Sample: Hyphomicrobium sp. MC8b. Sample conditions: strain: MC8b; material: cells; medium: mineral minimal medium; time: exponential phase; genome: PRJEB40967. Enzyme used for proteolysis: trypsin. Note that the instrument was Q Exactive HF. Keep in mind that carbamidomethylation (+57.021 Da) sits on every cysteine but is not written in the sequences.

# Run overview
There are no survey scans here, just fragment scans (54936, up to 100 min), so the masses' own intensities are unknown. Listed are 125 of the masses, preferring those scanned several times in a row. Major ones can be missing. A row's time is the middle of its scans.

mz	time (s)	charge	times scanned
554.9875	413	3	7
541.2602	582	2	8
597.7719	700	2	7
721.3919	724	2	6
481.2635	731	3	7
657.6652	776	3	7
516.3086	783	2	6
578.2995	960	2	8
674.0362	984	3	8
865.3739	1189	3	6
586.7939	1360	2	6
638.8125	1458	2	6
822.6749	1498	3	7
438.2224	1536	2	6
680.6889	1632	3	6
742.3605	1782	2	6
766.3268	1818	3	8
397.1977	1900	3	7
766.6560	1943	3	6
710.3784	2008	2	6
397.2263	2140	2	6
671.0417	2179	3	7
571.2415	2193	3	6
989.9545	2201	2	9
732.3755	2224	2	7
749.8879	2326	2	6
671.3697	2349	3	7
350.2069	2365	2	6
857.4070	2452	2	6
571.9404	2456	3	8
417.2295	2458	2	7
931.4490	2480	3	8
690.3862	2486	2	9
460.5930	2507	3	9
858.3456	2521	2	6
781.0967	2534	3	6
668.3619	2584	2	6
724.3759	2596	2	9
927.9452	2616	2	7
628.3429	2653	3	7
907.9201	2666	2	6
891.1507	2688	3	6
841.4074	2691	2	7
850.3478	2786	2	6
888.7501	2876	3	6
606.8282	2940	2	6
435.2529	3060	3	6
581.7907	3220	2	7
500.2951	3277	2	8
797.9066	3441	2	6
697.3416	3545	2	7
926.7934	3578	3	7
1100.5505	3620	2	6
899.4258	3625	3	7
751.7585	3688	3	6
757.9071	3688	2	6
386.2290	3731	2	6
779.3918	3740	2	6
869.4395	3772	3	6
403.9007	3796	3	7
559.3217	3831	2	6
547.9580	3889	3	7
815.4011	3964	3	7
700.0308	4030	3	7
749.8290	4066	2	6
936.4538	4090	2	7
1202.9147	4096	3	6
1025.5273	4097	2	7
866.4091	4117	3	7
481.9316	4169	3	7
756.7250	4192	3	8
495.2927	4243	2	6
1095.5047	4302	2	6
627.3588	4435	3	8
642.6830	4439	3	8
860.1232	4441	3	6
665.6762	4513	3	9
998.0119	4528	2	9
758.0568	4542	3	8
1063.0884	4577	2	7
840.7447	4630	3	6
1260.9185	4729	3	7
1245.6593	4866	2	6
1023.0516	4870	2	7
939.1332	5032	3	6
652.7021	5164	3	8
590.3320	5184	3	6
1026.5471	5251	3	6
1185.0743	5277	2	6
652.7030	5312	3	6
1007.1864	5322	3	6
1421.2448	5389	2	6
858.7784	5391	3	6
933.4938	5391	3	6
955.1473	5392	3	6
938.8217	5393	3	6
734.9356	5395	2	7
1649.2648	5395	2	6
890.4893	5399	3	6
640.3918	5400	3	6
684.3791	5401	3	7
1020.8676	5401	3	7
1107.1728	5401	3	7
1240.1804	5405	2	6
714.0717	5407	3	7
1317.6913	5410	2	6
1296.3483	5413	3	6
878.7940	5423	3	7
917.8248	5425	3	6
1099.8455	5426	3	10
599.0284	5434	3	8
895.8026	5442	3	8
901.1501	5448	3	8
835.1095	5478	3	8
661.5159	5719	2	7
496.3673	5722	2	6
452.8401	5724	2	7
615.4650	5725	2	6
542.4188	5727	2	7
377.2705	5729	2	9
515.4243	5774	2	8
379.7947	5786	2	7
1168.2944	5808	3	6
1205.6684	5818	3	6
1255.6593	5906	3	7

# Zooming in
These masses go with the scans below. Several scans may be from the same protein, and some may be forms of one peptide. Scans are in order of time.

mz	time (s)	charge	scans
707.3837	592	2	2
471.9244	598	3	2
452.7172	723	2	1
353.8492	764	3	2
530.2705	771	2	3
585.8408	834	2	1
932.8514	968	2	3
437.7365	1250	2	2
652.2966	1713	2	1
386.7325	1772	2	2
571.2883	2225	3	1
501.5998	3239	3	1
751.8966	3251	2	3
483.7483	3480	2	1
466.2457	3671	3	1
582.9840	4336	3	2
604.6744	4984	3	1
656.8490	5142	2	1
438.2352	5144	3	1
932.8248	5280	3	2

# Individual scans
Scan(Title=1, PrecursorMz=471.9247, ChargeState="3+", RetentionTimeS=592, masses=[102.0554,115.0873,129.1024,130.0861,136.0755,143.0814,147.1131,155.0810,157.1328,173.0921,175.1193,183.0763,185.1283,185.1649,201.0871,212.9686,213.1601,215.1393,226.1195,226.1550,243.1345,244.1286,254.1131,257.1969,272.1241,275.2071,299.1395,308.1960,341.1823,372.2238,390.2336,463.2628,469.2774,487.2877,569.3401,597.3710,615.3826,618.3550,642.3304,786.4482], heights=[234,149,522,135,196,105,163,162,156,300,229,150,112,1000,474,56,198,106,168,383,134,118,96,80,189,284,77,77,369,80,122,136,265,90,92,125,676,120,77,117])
Candidates, best first:
#1 VIEAAEADPKDKK - fairly high, 90%
Marked peaks: {"y1": 147.1131, "y2": 275.2071, "y3": 390.2336, "y5": 615.3826, "y5++": 308.1960, "b2": 213.1601, "y1-H2O": 129.1024, "y1-NH3": 130.0861, "y2-H2O": 257.1969, "y3-H2O": 372.2238, "y5-H2O": 597.3710, "a2": 185.1649, "EAA-H2O internal": 254.1131, "EAA internal": 272.1241, "DPK internal": 341.1823, "PKDK internal": 469.2774, "imm(E)": 102.0554}

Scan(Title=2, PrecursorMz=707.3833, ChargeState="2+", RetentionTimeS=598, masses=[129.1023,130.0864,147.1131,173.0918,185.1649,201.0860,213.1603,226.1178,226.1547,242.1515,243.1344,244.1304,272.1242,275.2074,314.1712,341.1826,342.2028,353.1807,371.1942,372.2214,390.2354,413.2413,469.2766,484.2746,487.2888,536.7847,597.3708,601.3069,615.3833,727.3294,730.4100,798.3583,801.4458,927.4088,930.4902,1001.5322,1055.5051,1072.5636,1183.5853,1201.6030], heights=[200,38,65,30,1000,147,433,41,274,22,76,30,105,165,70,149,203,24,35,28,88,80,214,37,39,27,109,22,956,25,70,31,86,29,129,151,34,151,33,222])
The same neutral mass as scan 1, in a different charge state and at about the same time. Shared peaks include scan 1's b2, y1, y2, y3 and y5.
Candidates, best first:
#1 VIEAAEADPKDKK - high, 99%
Marked peaks: {"y1": 147.1131, "y2": 275.2074, "y3": 390.2354, "y5": 615.3833, "y6": 730.4100, "y7": 801.4458, "y8": 930.4902, "y9": 1001.5322, "y10": 1072.5636, "y10++": 536.7847, "y11": 1201.6030, "y11++": 601.3069, "b2": 213.1603, "b3": 342.2028, "b4": 413.2413, "b5": 484.2746, "y1-H2O": 129.1023, "y1-NH3": 130.0864, "y3-H2O": 372.2214, "y5-H2O": 597.3708, "a2": 185.1649, "EA-CO internal": 173.0918, "EA internal": 201.0860, "PK internal": 226.1547, "IE internal": 243.1344, "KD internal": 244.1304, "EAA internal": 272.1242, "IEA internal": 314.1712, "DPK internal": 341.1826, "PKDK internal": 469.2766}

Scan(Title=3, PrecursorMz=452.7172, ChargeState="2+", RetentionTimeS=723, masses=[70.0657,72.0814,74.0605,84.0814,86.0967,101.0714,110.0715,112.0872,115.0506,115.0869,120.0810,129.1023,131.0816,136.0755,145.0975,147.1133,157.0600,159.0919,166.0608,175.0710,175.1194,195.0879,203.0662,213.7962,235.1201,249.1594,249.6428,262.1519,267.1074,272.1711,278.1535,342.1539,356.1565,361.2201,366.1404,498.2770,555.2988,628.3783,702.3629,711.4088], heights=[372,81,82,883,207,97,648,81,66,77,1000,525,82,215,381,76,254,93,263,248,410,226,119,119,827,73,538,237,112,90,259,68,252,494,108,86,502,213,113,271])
Candidates, best first:
#1 SDFGHVSR - high, 99%
Marked peaks: {"y1": 175.1194, "y2": 262.1519, "y3": 361.2201, "y4": 498.2770, "y4++": 249.6428, "y5": 555.2988, "y5++": 278.1535, "y6": 702.3629, "b2": 203.0662, "a2": 175.0710, "GH internal": 195.0879, "FGH internal": 342.1539, "imm(V)": 72.0814, "imm(H)": 110.0715, "imm(R-NH3)": 112.0872, "imm(F)": 120.0810}

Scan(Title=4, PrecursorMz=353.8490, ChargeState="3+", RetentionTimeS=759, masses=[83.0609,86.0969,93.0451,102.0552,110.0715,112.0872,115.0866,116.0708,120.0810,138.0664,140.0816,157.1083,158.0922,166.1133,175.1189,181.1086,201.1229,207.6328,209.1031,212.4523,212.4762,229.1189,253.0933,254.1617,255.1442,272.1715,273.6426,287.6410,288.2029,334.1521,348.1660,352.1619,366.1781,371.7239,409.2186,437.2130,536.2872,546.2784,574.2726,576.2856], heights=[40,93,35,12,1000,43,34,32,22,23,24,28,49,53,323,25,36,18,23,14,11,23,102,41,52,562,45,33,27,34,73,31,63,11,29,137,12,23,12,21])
Candidates, best first:
#1 HDLAHVDPR - high, 99%
Marked peaks: {"y1": 175.1189, "y2": 272.1715, "b2": 253.0933, "b3": 366.1781, "b4": 437.2130, "b5": 574.2726, "b5++": 287.6410, "y1-H2O": 157.1083, "y1-NH3": 158.0922, "y2-H2O": 254.1617, "y2-NH3": 255.1442, "b3-H2O": 348.1660, "a4": 409.2186, "a5": 546.2784, "AH-CO internal": 181.1086, "DL-CO internal": 201.1229, "AH internal": 209.1031, "DL internal": 229.1189, "HVD internal": 352.1619, "imm(L/I)": 86.0969, "imm(H)": 110.0715, "imm(R-NH3)": 112.0872}

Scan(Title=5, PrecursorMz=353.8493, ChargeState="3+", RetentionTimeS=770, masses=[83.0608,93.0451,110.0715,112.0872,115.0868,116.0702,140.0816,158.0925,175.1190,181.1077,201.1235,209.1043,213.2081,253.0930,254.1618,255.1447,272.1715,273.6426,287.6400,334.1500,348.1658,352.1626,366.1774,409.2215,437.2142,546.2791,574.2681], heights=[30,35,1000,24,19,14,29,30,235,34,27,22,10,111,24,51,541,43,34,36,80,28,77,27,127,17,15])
The same precursor as scan 4 and at about the same time. Shared peaks include that scan's b2, b3, b4, b5, b5++, y1 and y2.
Candidates, best first:
#1 HDLAHVDPR - high, 99%
Marked peaks: {"y1": 175.1190, "y2": 272.1715, "b2": 253.0930, "b3": 366.1774, "b4": 437.2142, "b5": 574.2681, "b5++": 287.6400, "y1-NH3": 158.0925, "y2-H2O": 254.1618, "y2-NH3": 255.1447, "b3-H2O": 348.1658, "a4": 409.2215, "a5": 546.2791, "AH-CO internal": 181.1077, "AH internal": 209.1043, "HVD internal": 352.1626, "imm(H)": 110.0715, "imm(R-NH3)": 112.0872}

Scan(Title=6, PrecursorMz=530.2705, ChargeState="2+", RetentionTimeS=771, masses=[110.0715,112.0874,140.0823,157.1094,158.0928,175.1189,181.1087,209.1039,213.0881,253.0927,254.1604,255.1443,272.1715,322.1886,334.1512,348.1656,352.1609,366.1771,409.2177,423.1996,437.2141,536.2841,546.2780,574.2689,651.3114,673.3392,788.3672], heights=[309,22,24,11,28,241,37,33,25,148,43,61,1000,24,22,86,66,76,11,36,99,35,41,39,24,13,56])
Same neutral mass as scan 5, at another charge and at about the same time. Recurring here: that scan's b2, b3, b4, b5, y1 and y2.
Candidates, best first:
#1 HDLAHVDPR - high, 99%
Marked peaks: {"y1": 175.1189, "y2": 272.1715, "b2": 253.0927, "b3": 366.1771, "b4": 437.2141, "b5": 574.2689, "b6": 673.3392, "b7": 788.3672, "y1-H2O": 157.1094, "y1-NH3": 158.0928, "y2-H2O": 254.1604, "y2-NH3": 255.1443, "b3-H2O": 348.1656, "a4": 409.2177, "a5": 546.2780, "AH-CO internal": 181.1087, "AH internal": 209.1039, "DP internal": 213.0881, "LAH internal": 322.1886, "HVD internal": 352.1609, "AHVD internal": 423.1996, "imm(H)": 110.0715, "imm(R-NH3)": 112.0874}

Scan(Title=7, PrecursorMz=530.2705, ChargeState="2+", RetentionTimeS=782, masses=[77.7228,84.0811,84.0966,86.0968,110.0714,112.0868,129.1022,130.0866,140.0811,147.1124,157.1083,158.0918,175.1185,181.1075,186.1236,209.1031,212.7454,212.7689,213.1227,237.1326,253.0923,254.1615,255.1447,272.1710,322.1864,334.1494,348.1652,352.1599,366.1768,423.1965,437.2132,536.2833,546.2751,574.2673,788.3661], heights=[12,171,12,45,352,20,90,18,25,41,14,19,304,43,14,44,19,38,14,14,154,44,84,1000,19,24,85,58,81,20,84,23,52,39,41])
Same precursor as scan 6 and at about the same time. The peaks in common include that scan's b2, b3, b4, b5, b7, y1 and y2.
Candidates, best first:
#1 HDLAHVDPR - high, 99%
Marked peaks: {"y1": 175.1185, "y2": 272.1710, "b2": 253.0923, "b3": 366.1768, "b4": 437.2132, "b5": 574.2673, "b7": 788.3661, "y1-H2O": 157.1083, "y1-NH3": 158.0918, "y2-H2O": 254.1615, "y2-NH3": 255.1447, "b3-H2O": 348.1652, "a5": 546.2751, "AH-CO internal": 181.1075, "AH internal": 209.1031, "HV internal": 237.1326, "LAH internal": 322.1864, "HVD internal": 352.1599, "AHVD internal": 423.1965, "imm(L/I)": 86.0968, "imm(H)": 110.0714, "imm(R-NH3)": 112.0868}

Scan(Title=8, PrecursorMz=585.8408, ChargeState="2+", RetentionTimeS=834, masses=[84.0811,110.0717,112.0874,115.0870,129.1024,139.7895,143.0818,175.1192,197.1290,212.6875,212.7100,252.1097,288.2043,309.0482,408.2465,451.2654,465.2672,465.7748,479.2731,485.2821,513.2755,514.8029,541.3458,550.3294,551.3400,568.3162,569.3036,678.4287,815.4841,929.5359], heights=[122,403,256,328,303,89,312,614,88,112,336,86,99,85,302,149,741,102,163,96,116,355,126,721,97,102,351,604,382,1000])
Candidates, best first:
#1 AAVGGHKVYLR - high, 99%
Marked peaks: {"y1": 175.1192, "y2": 288.2043, "y3": 451.2654, "y4": 550.3294, "y5": 678.4287, "y6": 815.4841, "y6++": 408.2465, "y8": 929.5359, "y8++": 465.2672, "y9++": 514.8029, "b2": 143.0818, "a2": 115.0870, "GGH internal": 252.1097, "imm(K-NH3)": 84.0811, "imm(H)": 110.0717, "imm(R-NH3)": 112.0874}

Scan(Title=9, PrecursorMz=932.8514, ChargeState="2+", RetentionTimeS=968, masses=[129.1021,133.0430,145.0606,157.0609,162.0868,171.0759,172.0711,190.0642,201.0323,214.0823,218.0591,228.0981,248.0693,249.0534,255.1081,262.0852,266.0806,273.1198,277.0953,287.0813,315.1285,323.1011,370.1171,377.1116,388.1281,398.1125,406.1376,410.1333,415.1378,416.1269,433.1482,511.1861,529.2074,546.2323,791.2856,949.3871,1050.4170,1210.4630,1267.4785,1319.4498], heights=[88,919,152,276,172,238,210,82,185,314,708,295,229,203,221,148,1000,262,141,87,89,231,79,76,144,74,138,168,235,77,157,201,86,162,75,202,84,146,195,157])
Candidates, best first:
#1 NGTCLKCDTCGSTSGCS - high, 99%
Marked peaks: {"y2": 266.0806, "y3": 323.1011, "y4": 410.1333, "y5": 511.1861, "y12": 1319.4498, "b2": 172.0711, "b3": 273.1198, "b4": 433.1482, "b5": 546.2323, "b8": 949.3871, "b9": 1050.4170, "b10": 1210.4630, "b11": 1267.4785, "y2-H2O": 248.0693, "b3-H2O": 255.1081, "b4-H2O": 415.1378, "b4-NH3": 416.1269, "b5-NH3": 529.2074, "GS internal": 145.0606, "CG-CO internal": 190.0642, "CG internal": 218.0591, "TC internal": 262.0852, "CDT internal": 377.1116, "TCGS internal": 406.1376, "imm(C(cam))": 133.0430}

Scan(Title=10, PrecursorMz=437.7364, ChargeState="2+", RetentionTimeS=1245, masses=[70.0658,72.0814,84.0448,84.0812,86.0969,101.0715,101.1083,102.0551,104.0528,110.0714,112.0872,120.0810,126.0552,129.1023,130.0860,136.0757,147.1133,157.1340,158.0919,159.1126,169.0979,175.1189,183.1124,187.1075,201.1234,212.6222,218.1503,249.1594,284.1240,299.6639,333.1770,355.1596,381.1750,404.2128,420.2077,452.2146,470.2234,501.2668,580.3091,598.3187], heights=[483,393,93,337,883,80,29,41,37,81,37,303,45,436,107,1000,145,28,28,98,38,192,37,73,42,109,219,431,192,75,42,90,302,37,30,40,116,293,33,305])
Candidates, best first:
#1 LYPPADAK - high, 99%
Marked peaks: {"y1": 147.1133, "y2": 218.1503, "y3": 333.1770, "y4": 404.2128, "y5": 501.2668, "y6": 598.3187, "y6++": 299.6639, "y1-H2O": 129.1023, "y1-NH3": 130.0860, "y2-NH3": 201.1234, "y6-H2O": 580.3091, "a2": 249.1594, "PA internal": 169.0979, "PAD internal": 284.1240, "PADA internal": 355.1596, "PPAD internal": 381.1750, "PPADA internal": 452.2146, "imm(P)": 70.0658, "imm(K-NH3)": 84.0812, "imm(L/I)": 86.0969, "imm(K)": 101.1083, "imm(Y)": 136.0757}

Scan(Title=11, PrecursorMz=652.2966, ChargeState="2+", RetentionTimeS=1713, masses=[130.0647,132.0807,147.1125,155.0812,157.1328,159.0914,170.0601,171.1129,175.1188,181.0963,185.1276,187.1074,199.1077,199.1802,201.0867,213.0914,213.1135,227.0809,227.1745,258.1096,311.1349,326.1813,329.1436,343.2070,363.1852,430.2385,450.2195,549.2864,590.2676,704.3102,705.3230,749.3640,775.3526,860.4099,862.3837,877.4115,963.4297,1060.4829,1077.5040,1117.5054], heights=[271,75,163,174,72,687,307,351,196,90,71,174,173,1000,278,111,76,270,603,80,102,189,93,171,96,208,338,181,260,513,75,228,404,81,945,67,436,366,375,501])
Candidates, best first:
#1 WGPTSANCSPAR - high, 99%
Marked peaks: {"y1": 175.1188, "y3": 343.2070, "y4": 430.2385, "y5": 590.2676, "y6": 704.3102, "y7": 775.3526, "y8": 862.3837, "y9": 963.4297, "y10": 1060.4829, "y11": 1117.5054, "y3-NH3": 326.1813, "GP internal": 155.0812, "PT-CO internal": 171.1129, "PT-H2O internal": 181.0963, "PT internal": 199.1077, "imm(W)": 159.0914}

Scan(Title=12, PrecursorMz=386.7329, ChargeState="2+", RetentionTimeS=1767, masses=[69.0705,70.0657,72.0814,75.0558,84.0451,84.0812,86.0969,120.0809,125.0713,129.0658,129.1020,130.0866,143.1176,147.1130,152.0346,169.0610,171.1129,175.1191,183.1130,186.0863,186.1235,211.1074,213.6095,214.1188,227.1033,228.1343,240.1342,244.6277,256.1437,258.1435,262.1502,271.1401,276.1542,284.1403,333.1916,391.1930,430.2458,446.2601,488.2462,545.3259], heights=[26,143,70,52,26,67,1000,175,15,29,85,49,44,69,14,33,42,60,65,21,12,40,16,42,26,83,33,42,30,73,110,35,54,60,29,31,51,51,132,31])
Candidates, best first:
#1 LNVGIEK - fairly high, 95%
Marked peaks: {"y1": 147.1130, "y2": 276.1542, "y4": 446.2601, "y5": 545.3259, "b2": 228.1343, "y1-H2O": 129.1020, "y1-NH3": 130.0866, "y2-H2O": 258.1435, "b2-NH3": 211.1074, "GI-CO internal": 143.1176, "GI internal": 171.1129, "NV-CO internal": 186.1235, "NV internal": 214.1188, "NVG internal": 271.1401, "imm(V)": 72.0814, "imm(E-H2O)": 84.0451, "imm(K-NH3)": 84.0812, "imm(L/I)": 86.0969}

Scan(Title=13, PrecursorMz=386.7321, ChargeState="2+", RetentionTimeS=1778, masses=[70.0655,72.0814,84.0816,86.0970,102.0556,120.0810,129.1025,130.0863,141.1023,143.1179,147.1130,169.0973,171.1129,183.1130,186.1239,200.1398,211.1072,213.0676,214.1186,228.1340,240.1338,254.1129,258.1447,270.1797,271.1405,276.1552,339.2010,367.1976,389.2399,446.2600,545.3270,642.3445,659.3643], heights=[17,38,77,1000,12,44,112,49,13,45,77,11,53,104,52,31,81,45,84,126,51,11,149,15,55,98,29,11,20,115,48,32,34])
Same precursor as scan 12 and at about the same time. Recurring here: that scan's b2, y1, y2, y4 and y5.
Candidates, best first:
#1 LNVGIEK - high, 99%
Marked peaks: {"y1": 147.1130, "y2": 276.1552, "y3": 389.2399, "y4": 446.2600, "y5": 545.3270, "y6": 659.3643, "b2": 228.1340, "y1-H2O": 129.1025, "y1-NH3": 130.0863, "y2-H2O": 258.1447, "y6-NH3": 642.3445, "b2-NH3": 211.1072, "b4-NH3": 367.1976, "a2": 200.1398, "GI-CO internal": 143.1179, "GI internal": 171.1129, "NV-CO internal": 186.1239, "NV internal": 214.1186, "VGI internal": 270.1797, "NVG internal": 271.1405, "imm(V)": 72.0814, "imm(K-NH3)": 84.0816, "imm(L/I)": 86.0970, "imm(E)": 102.0556}

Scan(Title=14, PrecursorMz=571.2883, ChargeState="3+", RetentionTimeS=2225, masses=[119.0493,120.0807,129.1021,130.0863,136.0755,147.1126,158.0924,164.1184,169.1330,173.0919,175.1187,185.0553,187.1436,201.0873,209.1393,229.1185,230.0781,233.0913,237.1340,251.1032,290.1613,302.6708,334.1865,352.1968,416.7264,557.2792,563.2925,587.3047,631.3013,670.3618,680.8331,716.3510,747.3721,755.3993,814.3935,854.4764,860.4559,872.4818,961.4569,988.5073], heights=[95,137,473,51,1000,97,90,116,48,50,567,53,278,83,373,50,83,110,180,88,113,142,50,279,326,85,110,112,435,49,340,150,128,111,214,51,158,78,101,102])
Candidates, best first:
#1 TLHVAENDVEAAMRR - fairly high, 90%
Marked peaks: {"y1": 175.1187, "y5++": 302.6708, "y7++": 416.7264, "y11++": 631.3013, "y12++": 680.8331, "b3": 352.1968, "y1-NH3": 158.0924, "y5-NH3": 587.3047, "y6-NH3": 716.3510, "b3-H2O": 334.1865, "b7-H2O": 747.3721, "a2": 187.1436, "AE-CO internal": 173.0919, "AE internal": 201.0873, "HV-CO internal": 209.1393, "VE internal": 229.1185, "ND internal": 230.0781, "HV internal": 237.1340}

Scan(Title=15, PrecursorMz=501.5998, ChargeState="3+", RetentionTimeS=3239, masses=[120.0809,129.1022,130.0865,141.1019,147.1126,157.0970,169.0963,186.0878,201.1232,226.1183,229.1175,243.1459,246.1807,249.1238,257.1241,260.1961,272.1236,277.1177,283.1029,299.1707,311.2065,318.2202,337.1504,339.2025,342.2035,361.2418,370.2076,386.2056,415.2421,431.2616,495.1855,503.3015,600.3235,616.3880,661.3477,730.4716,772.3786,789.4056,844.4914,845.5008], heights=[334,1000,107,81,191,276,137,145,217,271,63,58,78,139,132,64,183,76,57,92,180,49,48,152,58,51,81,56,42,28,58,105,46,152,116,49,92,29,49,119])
Candidates, best first:
#1 FEPAGLVQGNETIK - fairly high, 90%
Marked peaks: {"y1": 147.1126, "y2": 260.1961, "y3": 361.2418, "y6": 661.3477, "y7": 789.4056, "b2": 277.1177, "y1-H2O": 129.1022, "y1-NH3": 130.0865, "y7-NH3": 772.3786, "y7-H2O++": 386.2056, "a2": 249.1238, "PAG internal": 226.1183, "PAGL internal": 339.2025, "imm(F)": 120.0809}

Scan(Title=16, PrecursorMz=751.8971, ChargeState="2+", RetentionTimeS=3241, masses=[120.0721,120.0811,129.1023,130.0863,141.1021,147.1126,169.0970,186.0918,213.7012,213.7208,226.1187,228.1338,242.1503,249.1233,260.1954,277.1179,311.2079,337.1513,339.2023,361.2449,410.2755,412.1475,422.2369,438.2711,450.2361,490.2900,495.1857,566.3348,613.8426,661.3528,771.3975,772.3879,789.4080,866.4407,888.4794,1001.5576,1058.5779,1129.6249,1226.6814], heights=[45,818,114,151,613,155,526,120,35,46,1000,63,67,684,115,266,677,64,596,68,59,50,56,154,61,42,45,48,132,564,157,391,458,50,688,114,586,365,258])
The same neutral mass as scan 15, in a different charge state and at about the same time. The peaks in common include that scan's b2, y1, y2, y3, y6 and y7.
Candidates, best first:
#1 FEPAGLVQGNETIK - high, 99%
Marked peaks: {"y1": 147.1126, "y2": 260.1954, "y3": 361.2449, "y4": 490.2900, "y6": 661.3528, "y7": 789.4080, "y8": 888.4794, "y9": 1001.5576, "y10": 1058.5779, "y11": 1129.6249, "y12": 1226.6814, "y12++": 613.8426, "b2": 277.1179, "y1-H2O": 129.1023, "y1-NH3": 130.0863, "y7-H2O": 771.3975, "y7-NH3": 772.3879, "a2": 249.1233, "PA-CO internal": 141.1021, "PA internal": 169.0970, "PAG internal": 226.1187, "VQ internal": 228.1338, "AGL internal": 242.1503, "PAGL internal": 339.2023, "PAGLV internal": 438.2711, "imm(F)": 120.0811}

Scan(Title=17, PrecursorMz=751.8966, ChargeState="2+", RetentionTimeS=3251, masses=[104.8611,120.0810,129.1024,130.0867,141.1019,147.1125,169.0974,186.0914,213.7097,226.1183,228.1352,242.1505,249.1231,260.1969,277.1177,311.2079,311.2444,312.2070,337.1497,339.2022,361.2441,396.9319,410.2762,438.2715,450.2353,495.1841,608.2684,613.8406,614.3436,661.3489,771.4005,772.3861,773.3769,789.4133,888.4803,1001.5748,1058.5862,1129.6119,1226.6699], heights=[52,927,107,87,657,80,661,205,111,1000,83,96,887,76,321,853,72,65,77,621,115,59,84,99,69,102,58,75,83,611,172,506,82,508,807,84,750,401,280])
The same precursor as scan 16 and at about the same time. The peaks in common include scan 16's y6, y7, y8, y9, y10, y11, y12 and y12++.
Candidates, best first:
#1 FEPAGLVQGNETIK - high, 99%
Marked peaks: {"y1": 147.1125, "y2": 260.1969, "y3": 361.2441, "y6": 661.3489, "y7": 789.4133, "y8": 888.4803, "y9": 1001.5748, "y10": 1058.5862, "y11": 1129.6119, "y12": 1226.6699, "y12++": 613.8406, "b2": 277.1177, "y1-H2O": 129.1024, "y1-NH3": 130.0867, "y7-H2O": 771.4005, "y7-NH3": 772.3861, "a2": 249.1231, "PA-CO internal": 141.1019, "PA internal": 169.0974, "PAG internal": 226.1183, "VQ internal": 228.1352, "AGL internal": 242.1505, "PAGL internal": 339.2022, "PAGLV internal": 438.2715, "imm(F)": 120.0810, "y12++ M+1": 614.3436}

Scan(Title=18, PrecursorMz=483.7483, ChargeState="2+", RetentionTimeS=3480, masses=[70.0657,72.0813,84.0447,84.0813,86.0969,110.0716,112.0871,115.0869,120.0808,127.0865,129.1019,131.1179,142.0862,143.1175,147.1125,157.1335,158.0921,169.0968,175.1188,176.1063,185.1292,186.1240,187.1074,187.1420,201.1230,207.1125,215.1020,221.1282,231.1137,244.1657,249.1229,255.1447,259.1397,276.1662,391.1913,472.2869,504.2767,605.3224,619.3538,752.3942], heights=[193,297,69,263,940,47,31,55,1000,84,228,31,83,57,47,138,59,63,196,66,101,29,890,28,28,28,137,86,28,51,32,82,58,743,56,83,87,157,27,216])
Candidates, best first:
#1 DVFTLDTR - high, 99%
Marked peaks: {"y1": 175.1188, "y2": 276.1662, "y3": 391.1913, "y4": 504.2767, "y5": 605.3224, "y6": 752.3942, "b2": 215.1020, "y1-NH3": 158.0921, "y2-NH3": 259.1397, "a2": 187.1074, "FT-CO internal": 221.1282, "FT-H2O internal": 231.1137, "FT internal": 249.1229, "imm(V)": 72.0813, "imm(L/I)": 86.0969, "imm(R-NH3)": 112.0871, "imm(F)": 120.0808}

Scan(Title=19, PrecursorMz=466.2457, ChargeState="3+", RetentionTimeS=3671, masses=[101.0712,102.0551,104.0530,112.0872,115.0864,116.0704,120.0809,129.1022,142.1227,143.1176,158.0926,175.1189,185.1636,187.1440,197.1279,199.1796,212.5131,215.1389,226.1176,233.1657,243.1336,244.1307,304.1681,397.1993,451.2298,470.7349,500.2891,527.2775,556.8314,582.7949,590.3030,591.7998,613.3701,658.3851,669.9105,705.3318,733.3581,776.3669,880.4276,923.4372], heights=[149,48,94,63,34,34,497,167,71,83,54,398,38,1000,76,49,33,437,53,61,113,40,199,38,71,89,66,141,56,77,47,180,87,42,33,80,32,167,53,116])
Candidates, best first:
#1 TLELFADRFT[+27.9949]R - medium, 80%
#2 none of these - very low, 20%
Marked peaks: {"y1": 175.1189, "y3": 451.2298, "y3++": 226.1176, "y4++": 304.1681, "y6++": 397.1993, "y7++": 470.7349, "y8++": 527.2775, "y9++": 591.7998, "b2": 215.1389, "y1-NH3": 158.0926, "y4-NH3": 590.3030, "y5-NH3": 705.3318, "y6-NH3": 776.3669, "y7-NH3": 923.4372, "y9-H2O++": 582.7949, "b2-H2O": 197.1279, "a2": 187.1440, "LE internal": 243.1336, "imm(E)": 102.0551, "imm(R-NH3)": 112.0872, "imm(F)": 120.0809}

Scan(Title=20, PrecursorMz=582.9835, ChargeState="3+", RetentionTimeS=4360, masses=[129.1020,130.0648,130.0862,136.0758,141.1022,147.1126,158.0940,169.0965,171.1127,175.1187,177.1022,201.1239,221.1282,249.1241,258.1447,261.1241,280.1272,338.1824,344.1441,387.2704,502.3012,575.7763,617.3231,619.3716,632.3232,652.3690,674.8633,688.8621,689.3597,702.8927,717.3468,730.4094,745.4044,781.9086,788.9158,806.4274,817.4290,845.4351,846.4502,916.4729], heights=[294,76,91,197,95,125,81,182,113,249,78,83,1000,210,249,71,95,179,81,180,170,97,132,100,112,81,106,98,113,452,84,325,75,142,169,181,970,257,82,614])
Candidates, best first:
#1 IGGDTATIGRGEILLPAA and a sodium ion in place of a proton (+21.982 Da), position not fixed by the fragments - low, 40%
#2 none of these - low, 60%
Marked peaks: {"y3": 258.1447, "y13++": 652.3690, "y14++": 702.8927, "y16++": 788.9158, "y17++": 817.4290, "b2": 171.1127, "b12++": 575.7763, "b13++": 632.3232, "b14++": 688.8621, "b15++": 745.4044, "y7-H2O": 730.4094, "b14++ M+1": 689.3597}

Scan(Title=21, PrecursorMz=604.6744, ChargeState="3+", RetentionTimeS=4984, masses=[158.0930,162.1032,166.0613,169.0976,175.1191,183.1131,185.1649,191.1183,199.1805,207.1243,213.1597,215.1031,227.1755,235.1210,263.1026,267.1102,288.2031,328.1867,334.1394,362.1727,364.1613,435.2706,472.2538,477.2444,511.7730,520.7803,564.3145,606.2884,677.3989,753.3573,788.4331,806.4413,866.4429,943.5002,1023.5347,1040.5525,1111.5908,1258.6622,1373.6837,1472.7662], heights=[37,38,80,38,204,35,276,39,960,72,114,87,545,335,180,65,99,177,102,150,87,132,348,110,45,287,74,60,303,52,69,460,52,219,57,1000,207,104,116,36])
Candidates, best first:
#1 LLIVDFAPHELEFLR - high, 99%
Marked peaks: {"y1": 175.1191, "y2": 288.2031, "y3": 435.2706, "y4": 564.3145, "y5": 677.3989, "y6": 806.4413, "y7": 943.5002, "y7++": 472.2538, "y8": 1040.5525, "y8++": 520.7803, "y9": 1111.5908, "y10": 1258.6622, "y11": 1373.6837, "y12": 1472.7662, "b2": 227.1755, "y1-NH3": 158.0930, "y6-H2O": 788.4331, "y8-NH3": 1023.5347, "y8-H2O++": 511.7730, "a2": 199.1805, "AP internal": 169.0976, "IV-CO internal": 185.1649, "PH-CO internal": 207.1243, "IV internal": 213.1597, "VD internal": 215.1031, "PH internal": 235.1210, "DF internal": 263.1026, "HE internal": 267.1102, "IVD internal": 328.1867, "DFA internal": 334.1394, "VDF internal": 362.1727, "PHE internal": 364.1613, "PHEL internal": 477.2444, "PHELE internal": 606.2884, "PHELEF internal": 753.3573}

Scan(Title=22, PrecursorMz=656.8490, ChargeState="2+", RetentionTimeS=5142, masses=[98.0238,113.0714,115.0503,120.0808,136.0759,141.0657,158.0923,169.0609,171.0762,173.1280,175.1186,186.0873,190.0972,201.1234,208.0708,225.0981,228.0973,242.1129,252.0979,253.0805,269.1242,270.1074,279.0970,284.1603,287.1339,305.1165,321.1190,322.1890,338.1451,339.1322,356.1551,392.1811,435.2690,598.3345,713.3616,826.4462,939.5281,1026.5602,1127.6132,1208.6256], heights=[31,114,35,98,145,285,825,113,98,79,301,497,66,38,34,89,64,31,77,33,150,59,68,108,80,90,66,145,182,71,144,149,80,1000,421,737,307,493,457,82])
Candidates, best first:
#1 NATSILDYIFR - high, 99%
Marked peaks: {"y1": 175.1186, "y2": 322.1890, "y3": 435.2690, "y4": 598.3345, "y5": 713.3616, "y6": 826.4462, "y7": 939.5281, "y8": 1026.5602, "y9": 1127.6132, "b2": 186.0873, "b3": 287.1339, "b2-NH3": 169.0609, "b3-H2O": 269.1242, "b3-NH3": 270.1074, "b4-H2O": 356.1551, "a2": 158.0923, "SI-CO internal": 173.1280, "SI internal": 201.1234, "DY internal": 279.0970, "LDY internal": 392.1811, "imm(F)": 120.0808, "imm(Y)": 136.0759}

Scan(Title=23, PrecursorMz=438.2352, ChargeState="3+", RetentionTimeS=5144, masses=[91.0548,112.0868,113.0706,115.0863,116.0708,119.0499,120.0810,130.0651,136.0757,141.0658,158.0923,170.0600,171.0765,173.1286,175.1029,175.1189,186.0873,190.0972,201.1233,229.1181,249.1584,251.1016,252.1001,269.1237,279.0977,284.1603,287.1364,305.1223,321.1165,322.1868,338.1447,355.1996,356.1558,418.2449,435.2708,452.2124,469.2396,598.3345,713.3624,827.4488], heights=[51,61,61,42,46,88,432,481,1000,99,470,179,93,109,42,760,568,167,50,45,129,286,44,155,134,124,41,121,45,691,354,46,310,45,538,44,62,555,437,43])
The same neutral mass as scan 22, in a different charge state and at about the same time. Recurring here: scan 22's b2, b3, y1, y2, y3, y4 and y5.
Candidates, best first:
#1 NATSILDYIFR - high, 99%
Marked peaks: {"y1": 175.1189, "y2": 322.1868, "y3": 435.2708, "y4": 598.3345, "y5": 713.3624, "b2": 186.0873, "b3": 287.1364, "y3-NH3": 418.2449, "b3-H2O": 269.1237, "b4-H2O": 356.1558, "b5-H2O": 469.2396, "a2": 158.0923, "SI-CO internal": 173.1286, "SI internal": 201.1233, "LD internal": 229.1181, "DY-CO internal": 251.1016, "DY internal": 279.0977, "imm(R-NH3)": 112.0868, "imm(F)": 120.0810, "imm(Y)": 136.0757}

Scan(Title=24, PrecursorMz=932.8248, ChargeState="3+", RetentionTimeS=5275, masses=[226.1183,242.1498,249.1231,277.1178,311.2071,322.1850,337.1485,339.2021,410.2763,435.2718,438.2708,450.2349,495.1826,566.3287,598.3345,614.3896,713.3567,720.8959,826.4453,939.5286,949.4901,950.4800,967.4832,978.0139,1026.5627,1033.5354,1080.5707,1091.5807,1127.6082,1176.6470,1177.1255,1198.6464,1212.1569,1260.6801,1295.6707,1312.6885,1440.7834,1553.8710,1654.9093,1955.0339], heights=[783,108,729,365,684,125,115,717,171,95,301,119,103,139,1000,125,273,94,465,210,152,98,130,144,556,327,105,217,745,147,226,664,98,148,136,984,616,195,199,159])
Relative to scan 16, the neutral mass is about 1293.67 Da heavier. The peaks in common include scan 16's b2. Moved by the same mass, divided by the ion's charge: scan 16's y1 to 1440.7834 (y12 here), y2 to 1553.8710 (y13 here), y3 to 1654.9093 (y14 here), y6 to 1955.0339 (y17 here), y12++ to 1260.6801 (y23++ here).
Candidates, best first:
#1 FEPAGLVQGNETIKNATSILDYIFR - high, 99%
Marked peaks: {"y2": 322.1850, "y3": 435.2718, "y4": 598.3345, "y5": 713.3567, "y6": 826.4453, "y7": 939.5286, "y8": 1026.5627, "y9": 1127.6082, "y10": 1198.6464, "y11": 1312.6885, "y12": 1440.7834, "y12++": 720.8959, "y13": 1553.8710, "y14": 1654.9093, "y17": 1955.0339, "y17++": 978.0139, "y19++": 1091.5807, "y22++": 1212.1569, "y23++": 1260.6801, "b2": 277.1178, "y11-NH3": 1295.6707, "a2": 249.1231, "PAG internal": 226.1183, "AGL internal": 242.1498, "PAGL internal": 339.2021, "PAGLV internal": 438.2708, "PAGLVQ internal": 566.3287}

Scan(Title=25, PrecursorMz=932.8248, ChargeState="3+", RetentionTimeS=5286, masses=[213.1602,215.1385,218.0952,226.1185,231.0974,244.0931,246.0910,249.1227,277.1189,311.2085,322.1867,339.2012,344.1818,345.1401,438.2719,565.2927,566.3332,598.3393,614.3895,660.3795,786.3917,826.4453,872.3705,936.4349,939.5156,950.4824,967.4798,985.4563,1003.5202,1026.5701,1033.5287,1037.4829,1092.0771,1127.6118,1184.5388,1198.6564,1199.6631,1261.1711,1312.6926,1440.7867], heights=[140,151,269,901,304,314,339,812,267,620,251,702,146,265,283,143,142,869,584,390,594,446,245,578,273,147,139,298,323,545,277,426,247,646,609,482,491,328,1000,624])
The same precursor as scan 24 and at about the same time. Recurring here: that scan's y4, y6, y7, y8, y9, y10, y11 and y12.
Candidates, best first:
#1 FEPAGLVQGNETIKNATSILDYIFR - fairly high, 90%
Marked peaks: {"y2": 322.1867, "y4": 598.3393, "y6": 826.4453, "y7": 939.5156, "y8": 1026.5701, "y9": 1127.6118, "y10": 1198.6564, "y11": 1312.6926, "y12": 1440.7867, "b2": 277.1189, "y18-NH3++": 1033.5287, "a2": 249.1227, "PAG internal": 226.1185, "PAGL internal": 339.2012, "ETI internal": 344.1818, "NET internal": 345.1401, "PAGLV internal": 438.2719, "PAGLVQ internal": 566.3332, "y10 M+1": 1199.6631}

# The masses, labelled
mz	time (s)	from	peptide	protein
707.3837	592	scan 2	VIEAAEADPKDKK	rplS
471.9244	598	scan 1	VIEAAEADPKDKK	rplS
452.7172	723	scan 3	SDFGHVSR	Pimeloyl-ACP methyl ester carboxylesterase (A0A1I7N1N2)
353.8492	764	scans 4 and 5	HDLAHVDPR	Vitamin B12-dependent ribonucleotide reductase (A0A1I7NFM8)
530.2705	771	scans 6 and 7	HDLAHVDPR	Vitamin B12-dependent ribonucleotide reductase (A0A1I7NFM8)
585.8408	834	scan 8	AAVGGHKVYLR	Vitamin B12-dependent ribonucleotide reductase (A0A1I7NFM8)
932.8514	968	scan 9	NGTCLKCDTCGSTSGCS	Vitamin B12-dependent ribonucleotide reductase (A0A1I7NFM8)
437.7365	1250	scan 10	LYPPADAK	Putative NADH dehydrogenase/NAD(P)H nitroreductase HYPDE_41503 (N0BAD3)
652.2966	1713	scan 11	WGPTSANCSPAR	Putative NADH dehydrogenase/NAD(P)H nitroreductase HYPDE_41503 (N0BAD3)
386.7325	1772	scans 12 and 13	LNVGIEK	Formylmethanofuran dehydrogenase, subunit C (A0A1I7NVK4)
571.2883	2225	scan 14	TLHVAENDVEAAMRR	Transcriptional regulator, ArsR family (A0A1I7NWI7)
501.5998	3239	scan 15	FEPAGLVQGNETIK	Vitamin B12-dependent ribonucleotide reductase (A0A1I7NFM8)
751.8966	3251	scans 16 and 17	FEPAGLVQGNETIK	Vitamin B12-dependent ribonucleotide reductase (A0A1I7NFM8)
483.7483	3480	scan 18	DVFTLDTR	Pimeloyl-ACP methyl ester carboxylesterase (A0A1I7N1N2)
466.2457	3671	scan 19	TLELFADRFT[+27.9949]R (uncertain)	Transcriptional regulator, ArsR family (A0A1I7NWI7), if the peptide is right
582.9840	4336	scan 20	IGGDTATIGRGEILLPAA + a sodium ion in place of a proton (+21.982 Da) (site open) (only a guess)	Formylmethanofuran dehydrogenase, subunit C (A0A1I7NVK4), if the peptide is right
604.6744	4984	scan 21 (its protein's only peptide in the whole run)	LLIVDFAPHELEFLR	ArsR family transcriptional regulator (N0B4A4) (rests on one peptide)
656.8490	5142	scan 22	NATSILDYIFR	Vitamin B12-dependent ribonucleotide reductase (A0A1I7NFM8)
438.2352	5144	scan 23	NATSILDYIFR	Vitamin B12-dependent ribonucleotide reductase (A0A1I7NFM8)
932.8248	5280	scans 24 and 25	FEPAGLVQGNETIKNATSILDYIFR	Vitamin B12-dependent ribonucleotide reductase (A0A1I7NFM8)

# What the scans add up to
- Scans 3 and 18: 2 peptides of Pimeloyl-ACP methyl ester carboxylesterase (SAMN04488557_1037, A0A1I7N1N2, Hyphomicrobium facile). These scans cover residues 64-71 and 305-312 of its 327 residues.
- Scans 4, 5, 6, 7, 8, 9, 15, 16, 17, 22, 23, 24 and 25: 6 peptides of Vitamin B12-dependent ribonucleotide reductase (SAMN04488557_1937, A0A1I7NFM8, Hyphomicrobium facile). These scans cover residues 991-1001, 1057-1081, 1091-1099 and 1237-1253 of its 1253 residues.
- Scans 10 and 11: 2 peptides of Putative NADH dehydrogenase/NAD(P)H nitroreductase HYPDE_41503 (HYPDE_41503, N0BAD3, Hyphomicrobium denitrificans). These scans cover residues 42-53 and 100-107 of its 196 residues.